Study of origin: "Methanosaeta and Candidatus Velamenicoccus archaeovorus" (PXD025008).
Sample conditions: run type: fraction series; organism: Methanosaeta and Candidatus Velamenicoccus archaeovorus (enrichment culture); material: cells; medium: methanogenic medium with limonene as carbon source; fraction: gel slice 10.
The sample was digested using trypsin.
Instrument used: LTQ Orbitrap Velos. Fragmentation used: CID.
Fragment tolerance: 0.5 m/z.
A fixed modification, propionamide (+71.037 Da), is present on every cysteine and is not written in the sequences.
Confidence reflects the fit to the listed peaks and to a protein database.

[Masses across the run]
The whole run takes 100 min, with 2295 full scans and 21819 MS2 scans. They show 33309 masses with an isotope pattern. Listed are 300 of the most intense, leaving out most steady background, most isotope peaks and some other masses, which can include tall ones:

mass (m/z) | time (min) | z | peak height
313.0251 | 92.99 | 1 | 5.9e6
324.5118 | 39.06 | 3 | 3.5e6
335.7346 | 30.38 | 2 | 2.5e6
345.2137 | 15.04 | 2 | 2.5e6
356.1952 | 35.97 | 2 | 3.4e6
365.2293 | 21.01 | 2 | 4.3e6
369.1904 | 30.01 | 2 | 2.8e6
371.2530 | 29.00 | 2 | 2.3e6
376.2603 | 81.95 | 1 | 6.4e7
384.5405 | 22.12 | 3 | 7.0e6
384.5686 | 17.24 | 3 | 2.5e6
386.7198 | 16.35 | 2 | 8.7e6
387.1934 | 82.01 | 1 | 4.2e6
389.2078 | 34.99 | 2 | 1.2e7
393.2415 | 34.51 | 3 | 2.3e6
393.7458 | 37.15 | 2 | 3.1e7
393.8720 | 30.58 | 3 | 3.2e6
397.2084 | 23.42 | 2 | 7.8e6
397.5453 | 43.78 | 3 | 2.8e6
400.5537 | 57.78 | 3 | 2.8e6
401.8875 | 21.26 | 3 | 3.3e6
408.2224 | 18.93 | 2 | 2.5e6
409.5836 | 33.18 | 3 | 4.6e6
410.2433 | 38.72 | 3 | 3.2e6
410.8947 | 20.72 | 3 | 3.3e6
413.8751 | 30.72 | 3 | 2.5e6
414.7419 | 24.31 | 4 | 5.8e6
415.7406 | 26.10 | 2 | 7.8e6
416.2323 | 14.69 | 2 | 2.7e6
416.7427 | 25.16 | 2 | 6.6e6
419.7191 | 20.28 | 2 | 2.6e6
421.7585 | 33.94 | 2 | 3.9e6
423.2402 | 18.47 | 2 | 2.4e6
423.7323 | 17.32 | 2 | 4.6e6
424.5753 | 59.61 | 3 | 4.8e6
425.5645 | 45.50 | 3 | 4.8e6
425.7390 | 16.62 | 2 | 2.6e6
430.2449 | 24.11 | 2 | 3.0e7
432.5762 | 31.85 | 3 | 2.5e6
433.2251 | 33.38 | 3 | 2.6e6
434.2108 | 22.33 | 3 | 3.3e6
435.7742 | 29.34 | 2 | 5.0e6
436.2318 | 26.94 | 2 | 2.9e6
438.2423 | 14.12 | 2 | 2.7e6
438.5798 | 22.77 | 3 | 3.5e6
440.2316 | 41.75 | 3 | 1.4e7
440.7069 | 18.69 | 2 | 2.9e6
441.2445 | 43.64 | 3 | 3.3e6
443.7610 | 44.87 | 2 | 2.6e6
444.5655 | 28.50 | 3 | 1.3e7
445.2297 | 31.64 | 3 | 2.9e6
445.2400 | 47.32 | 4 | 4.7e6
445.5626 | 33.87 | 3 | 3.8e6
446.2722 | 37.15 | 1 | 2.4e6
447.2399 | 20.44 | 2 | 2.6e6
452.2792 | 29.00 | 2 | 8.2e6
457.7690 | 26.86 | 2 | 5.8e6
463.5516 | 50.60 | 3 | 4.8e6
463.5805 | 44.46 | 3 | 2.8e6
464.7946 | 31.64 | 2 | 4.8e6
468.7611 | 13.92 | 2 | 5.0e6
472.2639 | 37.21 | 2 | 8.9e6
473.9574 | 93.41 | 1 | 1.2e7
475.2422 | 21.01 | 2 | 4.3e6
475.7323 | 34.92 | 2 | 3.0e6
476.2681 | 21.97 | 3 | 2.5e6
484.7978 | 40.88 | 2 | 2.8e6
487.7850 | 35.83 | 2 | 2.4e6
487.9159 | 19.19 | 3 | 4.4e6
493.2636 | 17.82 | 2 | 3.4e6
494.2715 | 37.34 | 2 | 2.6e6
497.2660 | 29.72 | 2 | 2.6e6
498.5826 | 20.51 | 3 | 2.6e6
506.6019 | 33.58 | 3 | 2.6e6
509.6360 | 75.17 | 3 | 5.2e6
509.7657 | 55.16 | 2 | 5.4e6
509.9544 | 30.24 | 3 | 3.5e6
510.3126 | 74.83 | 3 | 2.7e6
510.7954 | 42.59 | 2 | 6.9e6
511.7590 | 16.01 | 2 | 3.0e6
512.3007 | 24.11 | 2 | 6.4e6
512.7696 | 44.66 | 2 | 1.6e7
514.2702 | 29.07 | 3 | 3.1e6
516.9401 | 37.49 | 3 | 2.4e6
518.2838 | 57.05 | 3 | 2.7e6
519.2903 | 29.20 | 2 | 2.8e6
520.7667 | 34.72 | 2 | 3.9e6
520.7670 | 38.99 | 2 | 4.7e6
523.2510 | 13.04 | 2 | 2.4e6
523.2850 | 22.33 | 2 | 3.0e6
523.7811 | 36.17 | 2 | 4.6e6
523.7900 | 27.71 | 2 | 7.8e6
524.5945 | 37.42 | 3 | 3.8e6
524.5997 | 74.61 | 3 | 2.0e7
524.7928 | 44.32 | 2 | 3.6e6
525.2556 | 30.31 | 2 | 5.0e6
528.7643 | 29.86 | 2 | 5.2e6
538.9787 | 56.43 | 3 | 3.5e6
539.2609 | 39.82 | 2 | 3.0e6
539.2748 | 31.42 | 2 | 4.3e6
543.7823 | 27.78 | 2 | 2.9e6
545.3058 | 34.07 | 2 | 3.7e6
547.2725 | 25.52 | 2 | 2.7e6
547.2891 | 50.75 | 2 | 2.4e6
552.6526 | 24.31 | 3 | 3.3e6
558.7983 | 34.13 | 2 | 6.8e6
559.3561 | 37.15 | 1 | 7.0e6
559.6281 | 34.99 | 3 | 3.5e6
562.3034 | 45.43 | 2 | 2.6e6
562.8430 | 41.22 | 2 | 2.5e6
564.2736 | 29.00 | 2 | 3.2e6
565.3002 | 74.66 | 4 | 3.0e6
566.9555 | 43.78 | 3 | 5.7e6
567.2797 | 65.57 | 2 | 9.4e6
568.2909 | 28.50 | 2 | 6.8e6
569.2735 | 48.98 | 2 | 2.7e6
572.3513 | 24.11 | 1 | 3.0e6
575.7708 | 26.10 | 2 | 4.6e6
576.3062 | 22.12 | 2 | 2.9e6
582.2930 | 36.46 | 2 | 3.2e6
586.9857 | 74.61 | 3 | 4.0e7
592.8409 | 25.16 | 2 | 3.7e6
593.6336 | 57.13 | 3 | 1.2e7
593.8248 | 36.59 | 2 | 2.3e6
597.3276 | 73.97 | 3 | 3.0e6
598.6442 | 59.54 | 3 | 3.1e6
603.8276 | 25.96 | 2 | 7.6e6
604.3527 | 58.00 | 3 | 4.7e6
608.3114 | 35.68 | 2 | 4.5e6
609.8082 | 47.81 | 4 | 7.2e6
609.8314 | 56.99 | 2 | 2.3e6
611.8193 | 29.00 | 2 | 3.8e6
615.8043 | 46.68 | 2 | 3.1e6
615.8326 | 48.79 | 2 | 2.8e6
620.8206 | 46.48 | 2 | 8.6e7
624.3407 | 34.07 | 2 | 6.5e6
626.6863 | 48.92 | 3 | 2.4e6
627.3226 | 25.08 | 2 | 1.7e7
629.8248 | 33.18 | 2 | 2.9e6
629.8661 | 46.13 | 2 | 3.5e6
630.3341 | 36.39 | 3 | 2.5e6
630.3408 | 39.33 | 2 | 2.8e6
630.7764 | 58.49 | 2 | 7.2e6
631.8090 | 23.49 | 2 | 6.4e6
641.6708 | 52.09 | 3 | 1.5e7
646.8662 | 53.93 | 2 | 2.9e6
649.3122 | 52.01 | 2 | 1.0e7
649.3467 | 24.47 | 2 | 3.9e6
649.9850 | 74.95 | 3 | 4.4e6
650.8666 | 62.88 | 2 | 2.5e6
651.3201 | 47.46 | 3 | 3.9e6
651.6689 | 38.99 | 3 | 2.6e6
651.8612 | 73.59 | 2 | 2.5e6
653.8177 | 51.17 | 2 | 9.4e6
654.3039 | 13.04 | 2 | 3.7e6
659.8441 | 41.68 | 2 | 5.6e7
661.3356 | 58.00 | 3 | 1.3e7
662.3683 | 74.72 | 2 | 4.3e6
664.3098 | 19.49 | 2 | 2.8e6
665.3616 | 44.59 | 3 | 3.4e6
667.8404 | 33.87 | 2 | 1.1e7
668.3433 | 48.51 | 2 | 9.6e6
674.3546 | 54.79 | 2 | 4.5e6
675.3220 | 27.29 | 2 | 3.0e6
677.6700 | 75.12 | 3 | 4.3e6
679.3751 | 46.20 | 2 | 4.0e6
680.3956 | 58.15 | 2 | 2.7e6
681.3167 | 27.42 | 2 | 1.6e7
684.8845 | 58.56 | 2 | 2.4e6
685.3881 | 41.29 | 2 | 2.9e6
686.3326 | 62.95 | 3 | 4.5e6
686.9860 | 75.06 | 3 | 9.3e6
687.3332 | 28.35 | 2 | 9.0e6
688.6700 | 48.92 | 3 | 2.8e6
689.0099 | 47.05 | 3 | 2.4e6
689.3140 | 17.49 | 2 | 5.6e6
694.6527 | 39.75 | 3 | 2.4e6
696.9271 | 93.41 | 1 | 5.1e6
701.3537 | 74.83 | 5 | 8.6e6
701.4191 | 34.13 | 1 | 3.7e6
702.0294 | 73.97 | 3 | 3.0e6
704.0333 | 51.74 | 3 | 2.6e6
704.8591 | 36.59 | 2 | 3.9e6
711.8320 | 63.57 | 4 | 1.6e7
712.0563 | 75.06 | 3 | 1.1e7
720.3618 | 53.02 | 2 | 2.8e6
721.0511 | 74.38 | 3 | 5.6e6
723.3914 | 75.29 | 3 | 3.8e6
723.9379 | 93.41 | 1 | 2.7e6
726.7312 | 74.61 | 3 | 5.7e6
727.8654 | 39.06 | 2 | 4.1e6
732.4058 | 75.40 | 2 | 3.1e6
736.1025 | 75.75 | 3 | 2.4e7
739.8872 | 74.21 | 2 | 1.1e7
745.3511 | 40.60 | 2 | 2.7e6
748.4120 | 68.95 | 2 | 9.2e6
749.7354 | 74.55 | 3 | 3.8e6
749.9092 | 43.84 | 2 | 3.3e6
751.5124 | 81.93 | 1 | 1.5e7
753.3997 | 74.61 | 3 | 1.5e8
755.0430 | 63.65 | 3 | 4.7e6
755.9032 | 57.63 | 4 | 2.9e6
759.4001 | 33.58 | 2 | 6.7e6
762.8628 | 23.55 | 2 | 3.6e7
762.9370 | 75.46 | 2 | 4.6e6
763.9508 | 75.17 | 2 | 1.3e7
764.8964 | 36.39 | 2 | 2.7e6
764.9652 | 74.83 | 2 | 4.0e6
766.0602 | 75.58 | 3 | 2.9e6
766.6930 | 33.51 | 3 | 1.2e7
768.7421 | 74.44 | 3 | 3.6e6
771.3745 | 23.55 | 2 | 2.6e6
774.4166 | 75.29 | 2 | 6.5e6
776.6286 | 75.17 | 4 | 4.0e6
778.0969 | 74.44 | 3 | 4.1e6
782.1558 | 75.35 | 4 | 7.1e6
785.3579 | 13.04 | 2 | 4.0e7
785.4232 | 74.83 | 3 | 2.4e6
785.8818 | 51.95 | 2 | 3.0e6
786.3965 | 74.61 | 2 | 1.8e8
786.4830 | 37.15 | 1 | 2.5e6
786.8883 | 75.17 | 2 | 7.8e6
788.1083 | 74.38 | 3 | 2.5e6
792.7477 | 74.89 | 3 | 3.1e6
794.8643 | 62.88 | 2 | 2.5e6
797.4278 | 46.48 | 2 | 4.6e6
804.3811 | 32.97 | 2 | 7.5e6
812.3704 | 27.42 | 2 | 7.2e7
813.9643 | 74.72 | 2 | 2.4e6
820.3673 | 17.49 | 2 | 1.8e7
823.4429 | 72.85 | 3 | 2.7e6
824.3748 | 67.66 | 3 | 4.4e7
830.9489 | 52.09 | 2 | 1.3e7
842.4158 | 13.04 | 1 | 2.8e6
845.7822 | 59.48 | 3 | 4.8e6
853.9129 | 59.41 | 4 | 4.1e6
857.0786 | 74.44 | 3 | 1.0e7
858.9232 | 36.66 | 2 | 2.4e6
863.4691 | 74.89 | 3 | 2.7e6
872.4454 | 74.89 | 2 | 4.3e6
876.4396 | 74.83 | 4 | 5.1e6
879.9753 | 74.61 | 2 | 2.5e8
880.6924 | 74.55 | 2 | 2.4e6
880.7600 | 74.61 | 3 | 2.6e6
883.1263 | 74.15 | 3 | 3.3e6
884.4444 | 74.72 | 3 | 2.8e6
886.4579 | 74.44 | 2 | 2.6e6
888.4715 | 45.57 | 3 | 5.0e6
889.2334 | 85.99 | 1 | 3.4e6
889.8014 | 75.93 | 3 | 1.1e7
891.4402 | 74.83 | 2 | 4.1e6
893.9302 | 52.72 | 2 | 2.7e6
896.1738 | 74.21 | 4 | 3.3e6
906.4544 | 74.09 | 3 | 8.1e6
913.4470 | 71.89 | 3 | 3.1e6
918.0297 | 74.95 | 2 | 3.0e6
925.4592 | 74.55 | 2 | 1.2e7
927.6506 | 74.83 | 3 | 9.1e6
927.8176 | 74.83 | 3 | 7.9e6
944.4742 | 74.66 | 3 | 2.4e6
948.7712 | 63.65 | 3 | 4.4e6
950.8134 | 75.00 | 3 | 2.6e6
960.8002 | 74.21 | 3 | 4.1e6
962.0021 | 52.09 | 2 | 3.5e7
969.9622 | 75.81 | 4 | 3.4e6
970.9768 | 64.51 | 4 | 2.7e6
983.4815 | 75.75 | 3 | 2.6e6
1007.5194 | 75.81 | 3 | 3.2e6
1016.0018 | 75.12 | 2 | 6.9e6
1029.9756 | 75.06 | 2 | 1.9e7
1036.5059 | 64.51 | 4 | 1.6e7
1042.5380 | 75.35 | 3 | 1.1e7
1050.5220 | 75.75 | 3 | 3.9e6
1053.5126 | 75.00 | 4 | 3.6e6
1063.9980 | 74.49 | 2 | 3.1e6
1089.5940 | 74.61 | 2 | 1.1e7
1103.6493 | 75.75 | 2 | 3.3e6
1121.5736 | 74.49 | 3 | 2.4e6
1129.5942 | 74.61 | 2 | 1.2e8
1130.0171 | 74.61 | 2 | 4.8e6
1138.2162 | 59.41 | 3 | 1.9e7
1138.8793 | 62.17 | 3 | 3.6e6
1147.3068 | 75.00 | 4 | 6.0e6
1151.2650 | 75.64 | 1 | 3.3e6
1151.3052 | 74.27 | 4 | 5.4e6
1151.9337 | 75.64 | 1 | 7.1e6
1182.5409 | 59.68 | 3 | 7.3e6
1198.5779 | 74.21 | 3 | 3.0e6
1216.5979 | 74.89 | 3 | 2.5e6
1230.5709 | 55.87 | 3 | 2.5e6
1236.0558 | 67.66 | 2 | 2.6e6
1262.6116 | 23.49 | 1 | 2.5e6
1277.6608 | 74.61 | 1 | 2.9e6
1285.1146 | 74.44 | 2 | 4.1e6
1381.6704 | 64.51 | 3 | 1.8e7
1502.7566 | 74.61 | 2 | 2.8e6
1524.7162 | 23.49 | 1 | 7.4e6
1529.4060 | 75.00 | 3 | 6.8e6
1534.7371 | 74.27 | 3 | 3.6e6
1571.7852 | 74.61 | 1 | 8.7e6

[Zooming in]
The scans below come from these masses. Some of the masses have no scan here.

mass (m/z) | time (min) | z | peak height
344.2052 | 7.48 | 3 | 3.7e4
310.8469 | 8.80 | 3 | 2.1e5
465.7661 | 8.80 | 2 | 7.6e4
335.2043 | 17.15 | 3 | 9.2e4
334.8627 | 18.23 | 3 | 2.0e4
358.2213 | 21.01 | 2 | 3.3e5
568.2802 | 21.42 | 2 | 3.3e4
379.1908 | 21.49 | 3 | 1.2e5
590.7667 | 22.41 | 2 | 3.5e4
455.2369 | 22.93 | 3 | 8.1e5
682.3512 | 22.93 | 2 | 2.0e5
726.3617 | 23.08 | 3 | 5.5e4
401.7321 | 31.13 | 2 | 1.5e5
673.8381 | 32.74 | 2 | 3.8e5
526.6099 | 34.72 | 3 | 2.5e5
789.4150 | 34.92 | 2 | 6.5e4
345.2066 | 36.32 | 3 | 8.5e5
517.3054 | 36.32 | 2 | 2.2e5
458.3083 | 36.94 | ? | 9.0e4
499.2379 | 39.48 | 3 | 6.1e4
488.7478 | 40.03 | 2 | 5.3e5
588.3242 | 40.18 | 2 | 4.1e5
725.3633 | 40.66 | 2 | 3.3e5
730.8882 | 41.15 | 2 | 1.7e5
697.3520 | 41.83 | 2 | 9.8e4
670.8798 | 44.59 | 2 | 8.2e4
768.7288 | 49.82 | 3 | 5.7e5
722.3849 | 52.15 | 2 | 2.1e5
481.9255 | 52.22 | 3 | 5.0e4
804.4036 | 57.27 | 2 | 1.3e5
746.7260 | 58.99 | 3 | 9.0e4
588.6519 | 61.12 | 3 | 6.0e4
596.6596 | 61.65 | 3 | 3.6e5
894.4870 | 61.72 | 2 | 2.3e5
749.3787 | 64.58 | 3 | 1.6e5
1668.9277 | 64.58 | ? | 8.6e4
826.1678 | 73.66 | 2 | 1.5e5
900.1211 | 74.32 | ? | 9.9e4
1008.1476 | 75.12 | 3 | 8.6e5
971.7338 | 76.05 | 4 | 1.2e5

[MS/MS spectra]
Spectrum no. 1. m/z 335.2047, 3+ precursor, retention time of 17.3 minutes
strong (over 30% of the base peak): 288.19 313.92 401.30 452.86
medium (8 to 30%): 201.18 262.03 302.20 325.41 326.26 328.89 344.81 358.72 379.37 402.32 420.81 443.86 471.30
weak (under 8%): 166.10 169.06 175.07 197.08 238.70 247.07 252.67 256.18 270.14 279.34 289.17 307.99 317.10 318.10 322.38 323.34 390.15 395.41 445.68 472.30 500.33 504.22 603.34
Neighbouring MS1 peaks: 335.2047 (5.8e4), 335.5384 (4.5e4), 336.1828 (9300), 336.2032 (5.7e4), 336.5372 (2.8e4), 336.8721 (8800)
Putative IDs:
* VM[Oxidation]KEVLIR | 99%
Marked peaks:
y1 +R	175.07
y2 +I	288.19
y3 +L	401.30
y3^2	201.18
y4 +V	500.33
y6^2 +KE	379.37
y7^2 +M[Oxidation]	452.86
b2 +VM[Oxidation]	247.07
b4 +KE	504.22
b4^2	252.67
b5 +V	603.34
b6^2 +L	358.72
y2-H2O	270.14
y7-H2O^2	443.86
b5^2 or y7^3	302.20
y3+i	402.32

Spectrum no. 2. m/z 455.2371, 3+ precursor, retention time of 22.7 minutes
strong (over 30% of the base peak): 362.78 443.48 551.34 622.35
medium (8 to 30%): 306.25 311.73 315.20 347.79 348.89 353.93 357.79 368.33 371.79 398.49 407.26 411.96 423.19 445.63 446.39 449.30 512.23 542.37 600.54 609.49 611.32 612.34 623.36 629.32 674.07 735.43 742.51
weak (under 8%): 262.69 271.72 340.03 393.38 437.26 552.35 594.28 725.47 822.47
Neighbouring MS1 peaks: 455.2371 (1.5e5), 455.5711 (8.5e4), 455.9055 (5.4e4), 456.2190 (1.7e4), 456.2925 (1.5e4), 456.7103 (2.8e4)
Putative IDs:
* QRQESIAQFEK | 99%
Marked peaks:
y3 +FEK	423.19
y4 +Q	551.34
y5 +A	622.35
y5^2	311.73
y6 +I	735.43
y6^2	368.33
y7 +S	822.47
y7^2	411.96
b4	542.37
b4^2	271.72
b5 +S	629.32
b5^2	315.20
b6 +I	742.51
b6^2	371.79
b7^2 +A	407.26
b5-H2O	611.32
b5-H2O^2	306.25
b6-NH3	725.47
b6-H2O^2	362.78
b10-H2O^2	600.54
b10^2 or y10-H2O^2	609.49
precursor-H2O^3	449.30
y4+i	552.35
y5+i	623.36

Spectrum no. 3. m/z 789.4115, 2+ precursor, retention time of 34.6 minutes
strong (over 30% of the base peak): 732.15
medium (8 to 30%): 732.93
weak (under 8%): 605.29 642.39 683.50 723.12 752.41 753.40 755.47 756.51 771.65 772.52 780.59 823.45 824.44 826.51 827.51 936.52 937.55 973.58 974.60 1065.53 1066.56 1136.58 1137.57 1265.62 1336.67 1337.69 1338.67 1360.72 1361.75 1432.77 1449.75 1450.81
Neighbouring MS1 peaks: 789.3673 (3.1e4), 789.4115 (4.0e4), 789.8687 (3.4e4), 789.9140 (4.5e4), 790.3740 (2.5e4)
Putative IDs:
* KIAEAEIAFGSQDAK | 99%
Marked peaks:
y6	605.29
y7 +F	752.41
y8 +A	823.45
y9 +I	936.52
y10 +E	1065.53
y11 +A	1136.58
y13 +AE	1336.67
b6	642.39
b7 +I	755.47
b8 +A	826.51
b9 +F	973.58
b13	1360.72
precursor-H2O^2	780.59
y7+i	753.40
b7+i	756.51
y8+i	824.44
b8+i	827.51
y9+i	937.55
b9+i	974.60
y10+i	1066.56
y11+i	1137.57
y13+i	1337.69
b13+i	1361.75

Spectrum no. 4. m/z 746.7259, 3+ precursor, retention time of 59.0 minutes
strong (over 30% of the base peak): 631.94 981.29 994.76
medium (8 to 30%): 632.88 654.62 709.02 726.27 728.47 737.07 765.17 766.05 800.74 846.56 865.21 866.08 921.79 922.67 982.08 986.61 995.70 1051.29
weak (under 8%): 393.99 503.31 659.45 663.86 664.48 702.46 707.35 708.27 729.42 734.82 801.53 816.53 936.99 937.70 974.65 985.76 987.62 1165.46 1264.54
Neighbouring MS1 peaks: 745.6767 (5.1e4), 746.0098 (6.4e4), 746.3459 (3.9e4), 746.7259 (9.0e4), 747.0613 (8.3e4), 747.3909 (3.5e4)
Putative IDs:
* HLDYNTYEEVKTTLLLTGK | 90%
Marked peaks:
y8	846.56
y9 +K	974.65
y16^2	936.99
y17^2 +D	994.76
y18^2 +L	1051.29
b9	1165.46
b10 +V	1264.54
y7-NH3	728.47
b6-H2O	726.27

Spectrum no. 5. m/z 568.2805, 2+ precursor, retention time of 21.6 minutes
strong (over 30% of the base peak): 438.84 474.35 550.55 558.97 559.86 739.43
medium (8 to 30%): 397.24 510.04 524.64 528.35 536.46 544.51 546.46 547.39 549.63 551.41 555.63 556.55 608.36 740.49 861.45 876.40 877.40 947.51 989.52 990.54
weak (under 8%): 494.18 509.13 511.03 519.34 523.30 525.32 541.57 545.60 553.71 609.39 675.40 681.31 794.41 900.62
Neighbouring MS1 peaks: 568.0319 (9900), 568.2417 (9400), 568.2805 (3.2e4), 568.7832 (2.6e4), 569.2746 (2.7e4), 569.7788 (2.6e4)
Putative IDs:
* STAHMNSFIK | 99%
Marked peaks:
y5	608.36
y6 +M	739.43
y8 +AH	947.51
y8^2	474.35
b4	397.24
b5 +M	528.35
b9	989.52
y7^2 or b8^2	438.84
b8 or y7	876.40
precursor-H2O^2	558.97
y5+i	609.39
y6+i	740.49
b9+i	990.54

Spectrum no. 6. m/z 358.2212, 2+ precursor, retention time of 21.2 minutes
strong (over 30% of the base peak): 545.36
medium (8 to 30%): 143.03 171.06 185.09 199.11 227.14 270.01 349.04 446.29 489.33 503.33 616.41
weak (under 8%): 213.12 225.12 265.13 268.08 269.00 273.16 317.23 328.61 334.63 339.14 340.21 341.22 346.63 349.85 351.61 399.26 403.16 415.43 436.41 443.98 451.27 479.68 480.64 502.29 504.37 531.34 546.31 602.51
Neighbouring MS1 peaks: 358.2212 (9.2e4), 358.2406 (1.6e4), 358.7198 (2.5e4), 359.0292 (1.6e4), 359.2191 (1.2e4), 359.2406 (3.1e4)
Putative IDs:
* VAVELGK | 90%
Marked peaks:
y3 +LGK	317.23
y4 +E	446.29
y5 +V	545.36
y5^2	273.16
y6 +A	616.41
b2 +VA	171.06
b4 +VE	399.26
a2	143.03
precursor-H2O^2	349.04
y5+i	546.31

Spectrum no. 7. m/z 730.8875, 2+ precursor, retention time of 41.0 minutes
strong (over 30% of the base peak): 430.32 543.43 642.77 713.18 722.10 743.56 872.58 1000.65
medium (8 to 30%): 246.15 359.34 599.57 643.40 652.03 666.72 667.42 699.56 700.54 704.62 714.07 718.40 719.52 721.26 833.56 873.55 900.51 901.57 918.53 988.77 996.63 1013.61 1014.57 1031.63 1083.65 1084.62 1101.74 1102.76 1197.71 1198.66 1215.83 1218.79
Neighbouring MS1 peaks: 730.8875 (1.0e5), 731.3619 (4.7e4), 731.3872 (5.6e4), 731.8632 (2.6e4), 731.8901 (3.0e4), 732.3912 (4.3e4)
Putative IDs:
* ASSNTQETVLALAR | 99%
Marked peaks:
y3 +LAR	359.34
y4 +A	430.32
y5 +L	543.43
y7 +TV	743.56
y8 +E	872.58
y9 +Q	1000.65
y10 +T	1101.74
y11 +N	1215.83
y12^2 +S	652.03
b7	718.40
b9 +TV	918.53
b10 +L	1031.63
y11-H2O^2	599.57
b9-H2O	900.51
b10-H2O	1013.61
b10-NH3	1014.57
b3 or y2	246.15
b12-H2O or y11-H2O	1197.71
precursor-H2O^2	722.10
y8+i	873.55
y10+i	1102.76

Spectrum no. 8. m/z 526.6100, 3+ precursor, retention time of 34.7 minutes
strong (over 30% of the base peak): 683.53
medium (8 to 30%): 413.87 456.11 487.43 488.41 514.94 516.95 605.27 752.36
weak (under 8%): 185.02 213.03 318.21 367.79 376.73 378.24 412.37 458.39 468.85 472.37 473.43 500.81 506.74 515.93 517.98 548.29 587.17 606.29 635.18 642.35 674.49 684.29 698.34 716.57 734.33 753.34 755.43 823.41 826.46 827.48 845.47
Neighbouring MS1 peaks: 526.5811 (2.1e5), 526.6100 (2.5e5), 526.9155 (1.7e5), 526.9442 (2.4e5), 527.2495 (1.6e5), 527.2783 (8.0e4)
The same neutral mass as scan 3, at another charge and at about the same time. The peaks in common include that scan's b6, b7, b8, y6, y7 and y8.
Putative IDs:
* KIAEAEIAFGSQDAK | 90%
Marked peaks:
y5	548.29
y6 +G	605.27
y7 +F	752.36
y7^2	376.73
y8 +A	823.41
y8^2	412.37
b6	642.35
b7 +I	755.43
b7^2	378.24
b8 +A	826.46
b8^2	413.87
b9^2 +F	487.43
y7-H2O	734.33
y7-H2O^2	367.79
b10-H2O^2	506.74
y6+i	606.29
y7+i	753.34
b8+i	827.48

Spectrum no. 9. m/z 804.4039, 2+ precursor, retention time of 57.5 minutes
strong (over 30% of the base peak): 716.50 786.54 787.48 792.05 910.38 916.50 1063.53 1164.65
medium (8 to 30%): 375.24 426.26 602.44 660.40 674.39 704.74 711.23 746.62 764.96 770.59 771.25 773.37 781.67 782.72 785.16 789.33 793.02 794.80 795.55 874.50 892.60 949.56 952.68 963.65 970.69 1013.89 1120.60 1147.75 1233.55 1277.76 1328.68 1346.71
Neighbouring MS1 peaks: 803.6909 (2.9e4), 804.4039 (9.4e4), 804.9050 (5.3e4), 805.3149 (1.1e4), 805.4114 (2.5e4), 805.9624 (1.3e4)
Putative IDs:
* DAGSITFEANNLISR | 99%
Marked peaks:
y3 +ISR	375.24
y5 +NL	602.44
y6 +N	716.50
y7 +A	787.48
y8 +E	916.50
y9 +F	1063.53
y10 +T	1164.65
y11 +I	1277.76
b9	892.60
b11 +NN	1120.60
b12 +L	1233.55
b13 +I	1346.71
b5-H2O	426.26
b7-H2O	674.39
b9-H2O	874.50
b13-H2O	1328.68
precursor-H2O^2	795.55

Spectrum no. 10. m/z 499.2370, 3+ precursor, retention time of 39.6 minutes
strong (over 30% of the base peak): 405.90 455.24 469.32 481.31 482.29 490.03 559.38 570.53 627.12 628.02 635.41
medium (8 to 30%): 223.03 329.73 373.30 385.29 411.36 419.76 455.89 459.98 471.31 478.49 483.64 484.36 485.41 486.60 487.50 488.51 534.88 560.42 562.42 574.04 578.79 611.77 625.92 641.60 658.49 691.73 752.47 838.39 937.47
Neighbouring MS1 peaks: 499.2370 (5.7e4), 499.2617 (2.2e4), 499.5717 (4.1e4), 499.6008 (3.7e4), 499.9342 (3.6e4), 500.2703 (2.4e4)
Putative IDs:
* DYHQMYVGEVVR | 90%
Marked peaks:
y3 +VVR	373.30
y5 +GE	559.38
y6 +V	658.49
y6^2	329.73
b6	838.39
b6^2	419.76
b7 +V	937.47
b7^2	469.32
b9^2 +GE	562.42
b10^2 +V	611.77
y4-H2O	484.36
y5+i	560.42

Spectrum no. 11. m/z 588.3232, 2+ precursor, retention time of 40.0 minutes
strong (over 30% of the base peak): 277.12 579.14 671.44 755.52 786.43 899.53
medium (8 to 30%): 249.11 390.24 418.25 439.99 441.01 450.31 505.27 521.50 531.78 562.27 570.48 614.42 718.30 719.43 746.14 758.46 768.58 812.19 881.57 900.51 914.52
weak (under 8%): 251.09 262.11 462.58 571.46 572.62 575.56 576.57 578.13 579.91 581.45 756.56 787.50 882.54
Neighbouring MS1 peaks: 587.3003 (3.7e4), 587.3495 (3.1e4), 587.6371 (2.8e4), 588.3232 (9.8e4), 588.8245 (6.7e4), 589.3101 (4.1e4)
Putative IDs:
* IYIDGPVGVSR | 99%
Marked peaks:
y2 +SR	262.11
y4 +GV	418.25
y6 +PV	614.42
y7 +G	671.44
y8 +D	786.43
y9 +I	899.53
y9^2	450.31
y10^2 +Y	531.78
b2 +IY	277.12
b3 +I	390.24
b4 +D	505.27
b5 +G	562.27
b7 +PV	758.46
b9 +GV	914.52
y9-H2O	881.57
a2	249.11
precursor-H2O^2	579.14
y9+i	900.51

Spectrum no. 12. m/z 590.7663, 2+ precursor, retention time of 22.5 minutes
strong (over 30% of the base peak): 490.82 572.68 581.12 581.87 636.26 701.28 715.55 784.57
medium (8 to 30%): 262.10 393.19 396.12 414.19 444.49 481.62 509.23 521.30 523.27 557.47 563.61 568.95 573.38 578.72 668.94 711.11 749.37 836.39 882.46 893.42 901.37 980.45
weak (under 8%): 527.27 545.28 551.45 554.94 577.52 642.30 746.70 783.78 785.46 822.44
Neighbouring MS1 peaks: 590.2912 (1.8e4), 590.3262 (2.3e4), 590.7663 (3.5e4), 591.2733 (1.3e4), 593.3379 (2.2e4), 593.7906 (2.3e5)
Putative IDs:
* EASGSLDQMSR | 99%
Marked peaks:
y2 +SR	262.10
y3 +M	393.19
y4 +Q	521.30
y5 +D	636.26
y6 +L	749.37
y7 +S	836.39
y8 +G	893.42
y9 +S	980.45
y9^2	490.82
b6	545.28
b5-H2O	414.19
b6-H2O	527.27
b7-H2O	642.30
b9-H2O	901.37
precursor-H2O^2	581.87

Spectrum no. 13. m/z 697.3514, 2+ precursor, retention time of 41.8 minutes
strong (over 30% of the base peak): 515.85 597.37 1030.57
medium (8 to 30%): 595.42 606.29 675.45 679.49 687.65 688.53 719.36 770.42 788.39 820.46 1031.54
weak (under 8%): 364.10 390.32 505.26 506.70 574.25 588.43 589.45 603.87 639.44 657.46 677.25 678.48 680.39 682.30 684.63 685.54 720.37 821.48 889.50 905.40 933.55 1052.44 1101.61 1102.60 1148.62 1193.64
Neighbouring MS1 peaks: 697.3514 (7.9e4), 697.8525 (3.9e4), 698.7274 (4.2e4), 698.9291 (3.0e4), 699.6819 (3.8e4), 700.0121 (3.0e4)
Putative IDs:
* AEYPLTITDSAGR | 99%
Marked peaks:
y4	390.32
y5 +D	505.26
y6 +T	606.29
y7 +I	719.36
y8 +T	820.46
y9 +L	933.55
y10 +P	1030.57
y10^2	515.85
y11 +Y	1193.64
y11^2	597.37
b3 +AEY	364.10
b5 +PL	574.25
b6 +T	675.45
b7 +I	788.39
b8 +T	889.50
b6-H2O	657.46
b7-H2O	770.42
y7+i	720.37
y8+i	821.48
y10+i	1031.54

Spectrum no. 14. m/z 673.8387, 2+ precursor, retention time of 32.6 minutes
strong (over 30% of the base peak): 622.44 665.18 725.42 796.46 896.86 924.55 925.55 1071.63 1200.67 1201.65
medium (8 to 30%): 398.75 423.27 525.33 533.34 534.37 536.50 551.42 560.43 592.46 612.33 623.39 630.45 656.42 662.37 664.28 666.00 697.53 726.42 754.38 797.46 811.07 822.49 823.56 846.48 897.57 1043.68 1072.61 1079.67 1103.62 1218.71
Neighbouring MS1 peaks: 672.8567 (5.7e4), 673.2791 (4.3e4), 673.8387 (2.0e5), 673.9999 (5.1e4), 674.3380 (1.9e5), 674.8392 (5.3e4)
Compared with scan 2, the neutral mass is about 17.03 Da lighter. The peaks in common include scan 2's y3, y4, y5 and y7. Shifted by that mass, divided by the ion's charge: scan 2's b4 to 525.33, b5 to 612.33, b6 to 725.42, b7^2 to 398.75.
Putative IDs:
* [Gln->pyro-Glu]-QRQESIAQFEK | 99%
Marked peaks:
y3 +FEK	423.27
y4 +Q	551.42
y5 +A	622.44
y7 +SI	822.49
y9 +QE	1079.67
b4	525.33
b5 +S	612.33
b6 +I	725.42
b7 +A	796.46
b7^2	398.75
b8 +Q	924.55
b9 +F	1071.63
b9^2	536.50
b10 +E	1200.67
y4-H2O	533.34
y10-NH3	1218.71
precursor-H2O^2	665.18
y5+i	623.39
b6+i	726.42
b7+i	797.46
y7+i	823.56
b8+i	925.55
b9+i	1072.61
b10+i	1201.65

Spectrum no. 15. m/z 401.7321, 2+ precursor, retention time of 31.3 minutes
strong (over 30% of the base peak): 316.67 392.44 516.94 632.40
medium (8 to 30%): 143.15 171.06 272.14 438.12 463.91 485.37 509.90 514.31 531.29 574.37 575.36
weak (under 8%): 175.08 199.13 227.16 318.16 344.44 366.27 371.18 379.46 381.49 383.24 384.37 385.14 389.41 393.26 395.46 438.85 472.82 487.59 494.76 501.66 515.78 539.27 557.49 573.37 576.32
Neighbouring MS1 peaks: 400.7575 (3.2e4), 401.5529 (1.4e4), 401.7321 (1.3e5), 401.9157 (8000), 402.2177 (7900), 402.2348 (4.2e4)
Putative IDs:
* AVFNVPR | 99%
Marked peaks:
y1 +R	175.08
y2 +P	272.14
y3 +V	371.18
y4 +N	485.37
y5 +F	632.40
y5^2	316.67
y6^2 +V	366.27
b2 +AV	171.06
b3 +F	318.16
b5 +NV	531.29
b5-NH3	514.31
a2	143.15
precursor-H2O^2	392.44

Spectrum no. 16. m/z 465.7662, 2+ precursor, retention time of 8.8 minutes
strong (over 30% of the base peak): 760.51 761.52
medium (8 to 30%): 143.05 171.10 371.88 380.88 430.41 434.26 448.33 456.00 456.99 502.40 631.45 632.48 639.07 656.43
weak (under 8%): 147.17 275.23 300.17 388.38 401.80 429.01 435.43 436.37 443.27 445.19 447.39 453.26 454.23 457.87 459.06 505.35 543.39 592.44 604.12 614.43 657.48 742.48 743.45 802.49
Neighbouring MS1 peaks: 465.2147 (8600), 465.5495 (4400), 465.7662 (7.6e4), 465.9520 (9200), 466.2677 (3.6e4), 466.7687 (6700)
Putative IDs:
* AVEENIKK | 99%
Marked peaks:
y1 +K	147.17
y2 +K	275.23
y3 +I	388.38
y4 +N	502.40
y5 +E	631.45
y6 +E	760.51
y6^2	380.88
y7^2 +V	430.41
b2 +AV	171.10
b3 +E	300.17
b5 +EN	543.39
b6 +I	656.43
y5-NH3	614.43
y6-H2O	742.48
y6-H2O^2	371.88
a2	143.05
y5+i	632.48
b6+i	657.48
y6+i	761.52

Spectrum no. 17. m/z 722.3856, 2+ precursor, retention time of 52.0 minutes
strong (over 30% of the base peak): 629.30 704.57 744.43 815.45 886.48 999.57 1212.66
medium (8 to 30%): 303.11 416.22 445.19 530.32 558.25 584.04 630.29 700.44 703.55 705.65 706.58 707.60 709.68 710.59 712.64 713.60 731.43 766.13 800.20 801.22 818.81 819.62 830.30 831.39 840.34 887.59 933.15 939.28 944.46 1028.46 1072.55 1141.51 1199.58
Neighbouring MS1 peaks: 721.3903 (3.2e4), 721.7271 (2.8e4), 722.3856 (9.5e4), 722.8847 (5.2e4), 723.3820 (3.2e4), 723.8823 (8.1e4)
Putative IDs:
* MAEILAADNVIAGR | 99%
Marked peaks:
y3 +AGR	303.11
y4 +I	416.22
y7 +DNV	744.43
y8 +A	815.45
y9 +A	886.48
y10 +L	999.57
b4	445.19
b5 +L	558.25
b7 +AA	700.44
b10 +DNV	1028.46
b11 +I	1141.51
b12 +A	1212.66
a5	530.32
b6 or y6	629.30
y9+i	887.59

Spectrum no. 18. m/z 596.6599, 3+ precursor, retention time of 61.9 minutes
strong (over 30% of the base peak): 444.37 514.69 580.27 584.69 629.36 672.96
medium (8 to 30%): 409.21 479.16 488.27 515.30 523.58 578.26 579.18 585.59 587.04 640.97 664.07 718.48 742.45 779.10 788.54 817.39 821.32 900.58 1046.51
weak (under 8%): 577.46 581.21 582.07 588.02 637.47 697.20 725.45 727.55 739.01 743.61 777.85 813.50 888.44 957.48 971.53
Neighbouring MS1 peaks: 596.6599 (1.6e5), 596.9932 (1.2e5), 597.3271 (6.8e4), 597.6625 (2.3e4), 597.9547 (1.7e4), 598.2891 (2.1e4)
Putative IDs:
* QGLYQQVASALNAPISK | 99%
Marked peaks:
y4	444.37
y5 +A	515.30
y6 +N	629.36
y7 +L	742.45
y8 +A	813.50
y9 +S	900.58
y10 +A	971.53
b6	718.48
b7 +V	817.39
b7^2	409.21
b8 +A	888.44
b9^2 +S	488.27
b10 +A	1046.51
b10^2	523.58
b11^2 +L	580.27
b12^2 +N	637.47
b13^2 +A	672.96
b15^2 +PI	777.85
y7-NH3	725.45
b9-H2O	957.48
b9-H2O^2	479.16
b10-H2O^2	514.69
y13^2 or b13-H2O^2	664.07
b16^2 or y16-H2O^2	821.32
y7+i	743.61

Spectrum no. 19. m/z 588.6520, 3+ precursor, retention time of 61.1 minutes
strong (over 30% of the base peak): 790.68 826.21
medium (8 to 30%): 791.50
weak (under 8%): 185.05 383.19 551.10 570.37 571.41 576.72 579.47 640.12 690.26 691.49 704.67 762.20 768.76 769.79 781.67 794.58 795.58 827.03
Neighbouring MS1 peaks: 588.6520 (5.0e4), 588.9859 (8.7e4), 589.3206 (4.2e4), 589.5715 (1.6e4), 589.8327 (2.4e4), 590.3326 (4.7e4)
Putative IDs:
* IAGDELDTAVVEYLKK | 90%
Marked peaks:
y12^2	704.67
y13^2 +D	762.20
y14^2 +G	790.68
y15^2 +A	826.21
a6	571.41

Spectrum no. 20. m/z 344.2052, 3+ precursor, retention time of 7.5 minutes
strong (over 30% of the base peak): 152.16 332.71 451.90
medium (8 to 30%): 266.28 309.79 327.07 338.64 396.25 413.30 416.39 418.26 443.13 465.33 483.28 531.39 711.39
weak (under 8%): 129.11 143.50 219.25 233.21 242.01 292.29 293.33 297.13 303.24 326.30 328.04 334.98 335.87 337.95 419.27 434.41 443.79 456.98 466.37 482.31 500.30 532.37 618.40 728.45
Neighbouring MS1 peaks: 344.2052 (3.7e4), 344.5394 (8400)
Putative IDs:
* KANVSLDRK | 99%
Marked peaks:
y2 +RK	303.24
y2^2	152.16
y3 +D	418.26
y4 +L	531.39
y4^2	266.28
y5 +S	618.40
y5^2	309.79
y7^2 +NV	416.39
y8^2 +A	451.90
b4	413.30
b5 +S	500.30
b7 +LD	728.45
y1-H2O	129.11
b4-NH3	396.25
b5-H2O	482.31
b5-NH3	483.28
b7-NH3	711.39
b8^2 or y8-H2O^2	443.13
precursor-H2O^3	338.64
y3+i	419.27
y4+i	532.37

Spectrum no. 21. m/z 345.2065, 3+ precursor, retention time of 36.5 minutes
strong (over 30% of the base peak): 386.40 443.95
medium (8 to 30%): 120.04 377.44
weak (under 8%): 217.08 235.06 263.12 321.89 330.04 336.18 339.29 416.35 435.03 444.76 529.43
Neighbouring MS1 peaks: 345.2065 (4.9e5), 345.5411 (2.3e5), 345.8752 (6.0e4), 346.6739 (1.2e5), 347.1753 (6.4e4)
Putative IDs:
* FDEIILKR | 99%
Marked peaks:
y3 +LKR	416.35
y4 +I	529.43
y5^2 +I	321.89
y6^2 +E	386.40
y7^2 +D	443.95
b2 +FD	263.12
y6-H2O^2	377.44
y7-H2O^2	435.03
a2	235.06
imm F	120.04

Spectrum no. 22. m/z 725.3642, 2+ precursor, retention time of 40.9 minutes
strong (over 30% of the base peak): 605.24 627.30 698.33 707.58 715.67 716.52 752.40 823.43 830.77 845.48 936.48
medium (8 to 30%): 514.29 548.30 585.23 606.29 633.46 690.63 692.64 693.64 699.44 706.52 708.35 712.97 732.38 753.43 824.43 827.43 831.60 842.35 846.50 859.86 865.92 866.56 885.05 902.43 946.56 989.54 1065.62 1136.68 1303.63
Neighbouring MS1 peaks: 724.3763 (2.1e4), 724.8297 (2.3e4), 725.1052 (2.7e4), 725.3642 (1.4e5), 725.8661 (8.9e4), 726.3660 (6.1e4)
Compared with scan 8, the neutral mass is about 128.09 Da lighter. Recurring here: scan 8's y5, y6, y7 and y8. Moved by the same mass: scan 8's b6 to 514.29 (b5 here), b7 to 627.30 (b6 here), b8 to 698.33 (b7 here).
Putative IDs:
* IAEAEIAFGSQDAK | 99%
Marked peaks:
y5	548.30
y6 +G	605.24
y7 +F	752.40
y8 +A	823.43
y9 +I	936.48
y10 +E	1065.62
y11 +A	1136.68
y12^2 +E	633.46
b5	514.29
b6 +I	627.30
b7 +A	698.33
b8 +F	845.48
b9 +G	902.43
b10 +S	989.54
b13 +QDA	1303.63
b8-H2O	827.43
y6+i	606.29
b7+i	699.44
y7+i	753.43
y8+i	824.43
b8+i	846.50

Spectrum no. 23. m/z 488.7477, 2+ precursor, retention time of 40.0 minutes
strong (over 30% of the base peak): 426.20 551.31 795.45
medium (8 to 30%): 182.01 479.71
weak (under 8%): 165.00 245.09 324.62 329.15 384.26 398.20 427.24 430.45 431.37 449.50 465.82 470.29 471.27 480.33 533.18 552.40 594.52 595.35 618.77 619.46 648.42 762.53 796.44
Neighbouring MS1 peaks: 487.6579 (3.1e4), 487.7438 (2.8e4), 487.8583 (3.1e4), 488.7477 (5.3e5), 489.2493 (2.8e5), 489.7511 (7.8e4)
Putative IDs: no reliable match

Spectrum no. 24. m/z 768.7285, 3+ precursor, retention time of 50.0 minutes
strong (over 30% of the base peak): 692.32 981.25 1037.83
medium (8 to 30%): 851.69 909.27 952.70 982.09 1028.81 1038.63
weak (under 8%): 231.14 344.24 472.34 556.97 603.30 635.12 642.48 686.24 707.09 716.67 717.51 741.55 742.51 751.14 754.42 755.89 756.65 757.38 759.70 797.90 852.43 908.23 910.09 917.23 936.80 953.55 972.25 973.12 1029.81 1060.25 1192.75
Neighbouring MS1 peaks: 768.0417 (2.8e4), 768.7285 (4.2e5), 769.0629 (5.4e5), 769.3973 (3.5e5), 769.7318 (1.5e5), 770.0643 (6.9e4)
Putative IDs:
* TELGSDGNVYGVKDQVGIPLDK | 99%
Marked peaks:
y4	472.34
y6 +GI	642.48
y10^2	556.97
y12^2 +GV	635.12
y13^2 +Y	716.67
y17^2	909.27
y18^2 +S	952.70
y19^2 +G	981.25
y20^2 +L	1037.83
y20^3	692.32
b2 +TE	231.14
b3 +L	344.24
b6 +GSD	603.30
b18^2	917.23
y19-H2O^2	972.25
y20-H2O^2	1028.81
y16^2 or b17-H2O^2	851.69

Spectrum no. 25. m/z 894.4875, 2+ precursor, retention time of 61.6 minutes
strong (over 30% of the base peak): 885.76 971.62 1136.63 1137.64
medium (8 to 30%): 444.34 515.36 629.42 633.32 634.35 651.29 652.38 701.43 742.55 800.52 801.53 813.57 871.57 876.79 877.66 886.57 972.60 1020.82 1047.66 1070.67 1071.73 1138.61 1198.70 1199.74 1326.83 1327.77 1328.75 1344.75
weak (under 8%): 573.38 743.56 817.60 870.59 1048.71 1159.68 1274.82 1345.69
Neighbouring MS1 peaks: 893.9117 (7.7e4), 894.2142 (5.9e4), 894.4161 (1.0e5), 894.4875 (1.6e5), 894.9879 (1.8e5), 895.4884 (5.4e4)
Same neutral mass as scan 18, at another charge and at about the same time. Shared peaks include that scan's b7, y4, y5, y6, y7, y8 and y10.
Putative IDs:
* QGLYQQVASALNAPISK | 99%
Marked peaks:
y4	444.34
y5 +A	515.36
y6 +N	629.42
y7 +L	742.55
y8 +A	813.57
y10 +AS	971.62
y11 +V	1070.67
y12 +Q	1198.70
y13 +Q	1326.83
b7	817.60
b11	1159.68
b13 +NA	1344.75
b5-NH3	573.38
b6-NH3	701.43
b7-NH3	800.52
b8-H2O	870.59
b8-NH3	871.57
b13-NH3	1327.77
precursor-H2O^2	885.76
y7+i	743.56
b7-NH3+i	801.53
y10+i	972.60
y11+i	1071.73
y12+i	1199.74
b13-NH3+i	1328.75
b13+i	1345.69

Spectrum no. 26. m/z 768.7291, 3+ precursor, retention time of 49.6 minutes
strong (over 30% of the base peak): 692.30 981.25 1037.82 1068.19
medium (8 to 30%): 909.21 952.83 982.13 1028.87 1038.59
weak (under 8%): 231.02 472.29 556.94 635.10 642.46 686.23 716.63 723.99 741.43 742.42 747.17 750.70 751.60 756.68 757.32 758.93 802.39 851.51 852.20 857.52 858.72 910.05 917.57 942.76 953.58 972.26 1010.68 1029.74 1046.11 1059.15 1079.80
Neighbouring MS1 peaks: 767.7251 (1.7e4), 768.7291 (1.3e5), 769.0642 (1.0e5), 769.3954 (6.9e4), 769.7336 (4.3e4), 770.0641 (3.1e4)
The same precursor as scan 24 and at about the same time. The peaks in common include that scan's y10^2, y12^2, y13^2, y17^2, y18^2, y19^2, y20^2 and y20^3.
Putative IDs:
* TELGSDGNVYGVKDQVGIPLDK | 99%
Marked peaks:
y4	472.29
y6 +GI	642.46
y7 +V	741.43
y10^2 +KDQ	556.94
y12^2 +GV	635.10
y13^2 +Y	716.63
y17^2	909.21
y18^2 +S	952.83
y19^2 +G	981.25
y20^2 +L	1037.82
y20^3	692.30
b2 +TE	231.02
y20-H2O^2 or y20-NH3^2	1028.87

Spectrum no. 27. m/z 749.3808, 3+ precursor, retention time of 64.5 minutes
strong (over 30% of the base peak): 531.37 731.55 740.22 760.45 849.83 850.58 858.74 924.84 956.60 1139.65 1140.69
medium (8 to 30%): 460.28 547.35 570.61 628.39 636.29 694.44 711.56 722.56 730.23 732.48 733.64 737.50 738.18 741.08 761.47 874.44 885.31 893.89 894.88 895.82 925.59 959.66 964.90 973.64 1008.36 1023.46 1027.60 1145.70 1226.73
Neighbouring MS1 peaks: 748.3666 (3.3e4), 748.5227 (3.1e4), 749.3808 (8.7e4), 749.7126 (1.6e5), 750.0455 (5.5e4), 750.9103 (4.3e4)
Putative IDs:
* IGFAAAPMENVTANVNVDLSGR | 90%
Marked peaks:
y5	547.35
y7 +NV	760.45
y9 +NV	973.64
y11 +TA	1145.70
y16^2	858.74
y17^2 +A	893.89
b5	460.28
b6 +A	531.37
b14^2	694.44
b17^2 +VNV	850.58
b20^2 +DLS	1008.36
y12-H2O	1226.73
y19^2 or b19^2	964.90
y10-NH3 or b21-H2O^2	1027.60
y7+i	761.47

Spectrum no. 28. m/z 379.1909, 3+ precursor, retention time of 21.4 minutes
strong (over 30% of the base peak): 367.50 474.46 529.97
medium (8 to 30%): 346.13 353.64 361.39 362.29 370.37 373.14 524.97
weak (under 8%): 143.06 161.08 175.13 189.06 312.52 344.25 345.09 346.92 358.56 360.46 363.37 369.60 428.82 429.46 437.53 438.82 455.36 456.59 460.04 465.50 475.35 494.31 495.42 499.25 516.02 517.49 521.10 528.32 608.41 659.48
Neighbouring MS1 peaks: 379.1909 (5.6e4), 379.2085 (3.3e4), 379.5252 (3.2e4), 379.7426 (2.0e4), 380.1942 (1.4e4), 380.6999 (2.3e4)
Same neutral mass as scan 5, at another charge and at about the same time. Recurring here: that scan's b5, y5 and y8^2.
Putative IDs:
* STAHMNSFIK | 99%
Marked peaks:
y4	494.31
y5 +N	608.41
y6^2 +M	370.37
y8^2 +AH	474.46
y9^2 +T	524.97
b2 +ST	189.06
b5 +AHM	528.32
y6-H2O^2	361.39
a2	161.08
precursor-H2O^3	373.14

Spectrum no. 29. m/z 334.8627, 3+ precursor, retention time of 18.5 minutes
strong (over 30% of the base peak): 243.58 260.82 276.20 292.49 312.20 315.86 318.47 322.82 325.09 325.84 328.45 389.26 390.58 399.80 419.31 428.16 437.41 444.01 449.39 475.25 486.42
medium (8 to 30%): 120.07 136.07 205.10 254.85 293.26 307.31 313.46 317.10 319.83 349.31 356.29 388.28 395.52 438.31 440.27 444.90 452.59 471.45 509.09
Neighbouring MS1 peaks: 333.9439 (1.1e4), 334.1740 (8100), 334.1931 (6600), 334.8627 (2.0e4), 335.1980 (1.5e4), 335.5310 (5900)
Putative IDs:
* FGSPKPLTR | 99%
Marked peaks:
y2 +TR	276.20
y4 +PL	486.42
y4^2	243.58
y6^2 +PK	356.29
y7^2 +S	399.80
b2 +FG	205.10
b4 or y3	389.26
imm F	120.07

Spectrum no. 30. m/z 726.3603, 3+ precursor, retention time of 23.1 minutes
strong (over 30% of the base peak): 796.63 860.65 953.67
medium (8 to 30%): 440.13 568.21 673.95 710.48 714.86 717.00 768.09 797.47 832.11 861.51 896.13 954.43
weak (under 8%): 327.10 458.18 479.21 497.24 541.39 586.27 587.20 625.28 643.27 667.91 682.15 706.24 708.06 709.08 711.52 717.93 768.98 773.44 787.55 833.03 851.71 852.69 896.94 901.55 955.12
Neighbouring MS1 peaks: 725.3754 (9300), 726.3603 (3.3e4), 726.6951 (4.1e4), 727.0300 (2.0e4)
Putative IDs:
* GTIDAGAGN[Deamidated]GSSVAVSADKENKK | 65%
* GTIDAGAGNGSSVAVSADKEN[Deamidated]KK | 15%
Too few site-determining ions to place the modification firmly.
Marked peaks for the first candidate:
y14^2	710.48
y15^2 +N[Deamidated]	768.09
y16^2 +G	796.63
y17^2 +A	832.11
y18^2 +G	860.65
y19^2 +A	896.13
y20^2 +D	953.67
b5	458.18
b7 +GA	586.27
b8 +G	643.27
b5-H2O	440.13
b6-H2O	497.24
b8-H2O	625.28
b7-H2O or y18-H2O^3	568.21
b7+i	587.20

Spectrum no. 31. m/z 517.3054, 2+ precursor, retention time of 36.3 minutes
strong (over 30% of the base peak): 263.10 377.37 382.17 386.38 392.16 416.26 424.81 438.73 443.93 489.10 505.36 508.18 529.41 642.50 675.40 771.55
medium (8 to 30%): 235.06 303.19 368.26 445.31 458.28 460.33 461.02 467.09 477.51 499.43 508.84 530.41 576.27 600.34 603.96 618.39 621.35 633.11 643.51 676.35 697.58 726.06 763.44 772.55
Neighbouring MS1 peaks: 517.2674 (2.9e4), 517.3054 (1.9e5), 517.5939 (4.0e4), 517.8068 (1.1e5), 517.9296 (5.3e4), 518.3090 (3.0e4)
The same neutral mass as scan 21, at another charge and at about the same time. The peaks in common include that scan's b2, y3, y4, y6^2 and y7^2.
Putative IDs:
* FDEIILKR | 99%
Marked peaks:
y2 +KR	303.19
y3 +L	416.26
y4 +I	529.41
y5 +I	642.50
y6 +E	771.55
y6^2	386.38
y7^2 +D	443.93
b2 +FD	263.10
b3 +E	392.16
b4 +I	505.36
b5 +I	618.39
b5-H2O	600.34
a2	235.06
precursor-H2O^2	508.18
y4+i	530.41
y5+i	643.51
y6+i	772.55

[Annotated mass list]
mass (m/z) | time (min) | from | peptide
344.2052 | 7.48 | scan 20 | KANVSLDRK
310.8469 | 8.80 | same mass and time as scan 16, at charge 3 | AVEENIKK
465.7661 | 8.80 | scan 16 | AVEENIKK
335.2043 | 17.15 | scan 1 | VM[Oxidation]KEVLIR
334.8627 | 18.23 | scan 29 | FGSPKPLTR
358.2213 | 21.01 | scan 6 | VAVELGK
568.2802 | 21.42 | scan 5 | STAHMNSFIK
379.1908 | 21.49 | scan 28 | STAHMNSFIK
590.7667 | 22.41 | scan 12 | EASGSLDQMSR
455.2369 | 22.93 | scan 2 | QRQESIAQFEK
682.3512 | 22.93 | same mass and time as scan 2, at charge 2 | QRQESIAQFEK
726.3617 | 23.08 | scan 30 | GTIDAGAGN[Deamidated]GSSVAVSADKENKK (uncertain)
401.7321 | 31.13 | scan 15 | AVFNVPR
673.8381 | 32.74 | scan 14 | [Gln->pyro-Glu]-QRQESIAQFEK
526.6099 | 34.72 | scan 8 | KIAEAEIAFGSQDAK
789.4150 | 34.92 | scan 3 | KIAEAEIAFGSQDAK
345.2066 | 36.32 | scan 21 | FDEIILKR
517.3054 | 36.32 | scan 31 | FDEIILKR
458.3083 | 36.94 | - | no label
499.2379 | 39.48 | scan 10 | DYHQMYVGEVVR
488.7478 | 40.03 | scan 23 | no label
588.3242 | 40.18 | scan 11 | IYIDGPVGVSR
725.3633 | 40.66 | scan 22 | IAEAEIAFGSQDAK
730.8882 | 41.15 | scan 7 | ASSNTQETVLALAR
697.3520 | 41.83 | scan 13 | AEYPLTITDSAGR
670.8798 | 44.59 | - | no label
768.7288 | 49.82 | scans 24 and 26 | TELGSDGNVYGVKDQVGIPLDK
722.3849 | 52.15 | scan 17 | MAEILAADNVIAGR
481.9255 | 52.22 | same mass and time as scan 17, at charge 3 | MAEILAADNVIAGR
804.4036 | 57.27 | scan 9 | DAGSITFEANNLISR
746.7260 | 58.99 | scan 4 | HLDYNTYEEVKTTLLLTGK
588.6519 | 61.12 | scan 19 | IAGDELDTAVVEYLKK
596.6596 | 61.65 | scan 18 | QGLYQQVASALNAPISK
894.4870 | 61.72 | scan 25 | QGLYQQVASALNAPISK
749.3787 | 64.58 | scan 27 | IGFAAAPMENVTANVNVDLSGR
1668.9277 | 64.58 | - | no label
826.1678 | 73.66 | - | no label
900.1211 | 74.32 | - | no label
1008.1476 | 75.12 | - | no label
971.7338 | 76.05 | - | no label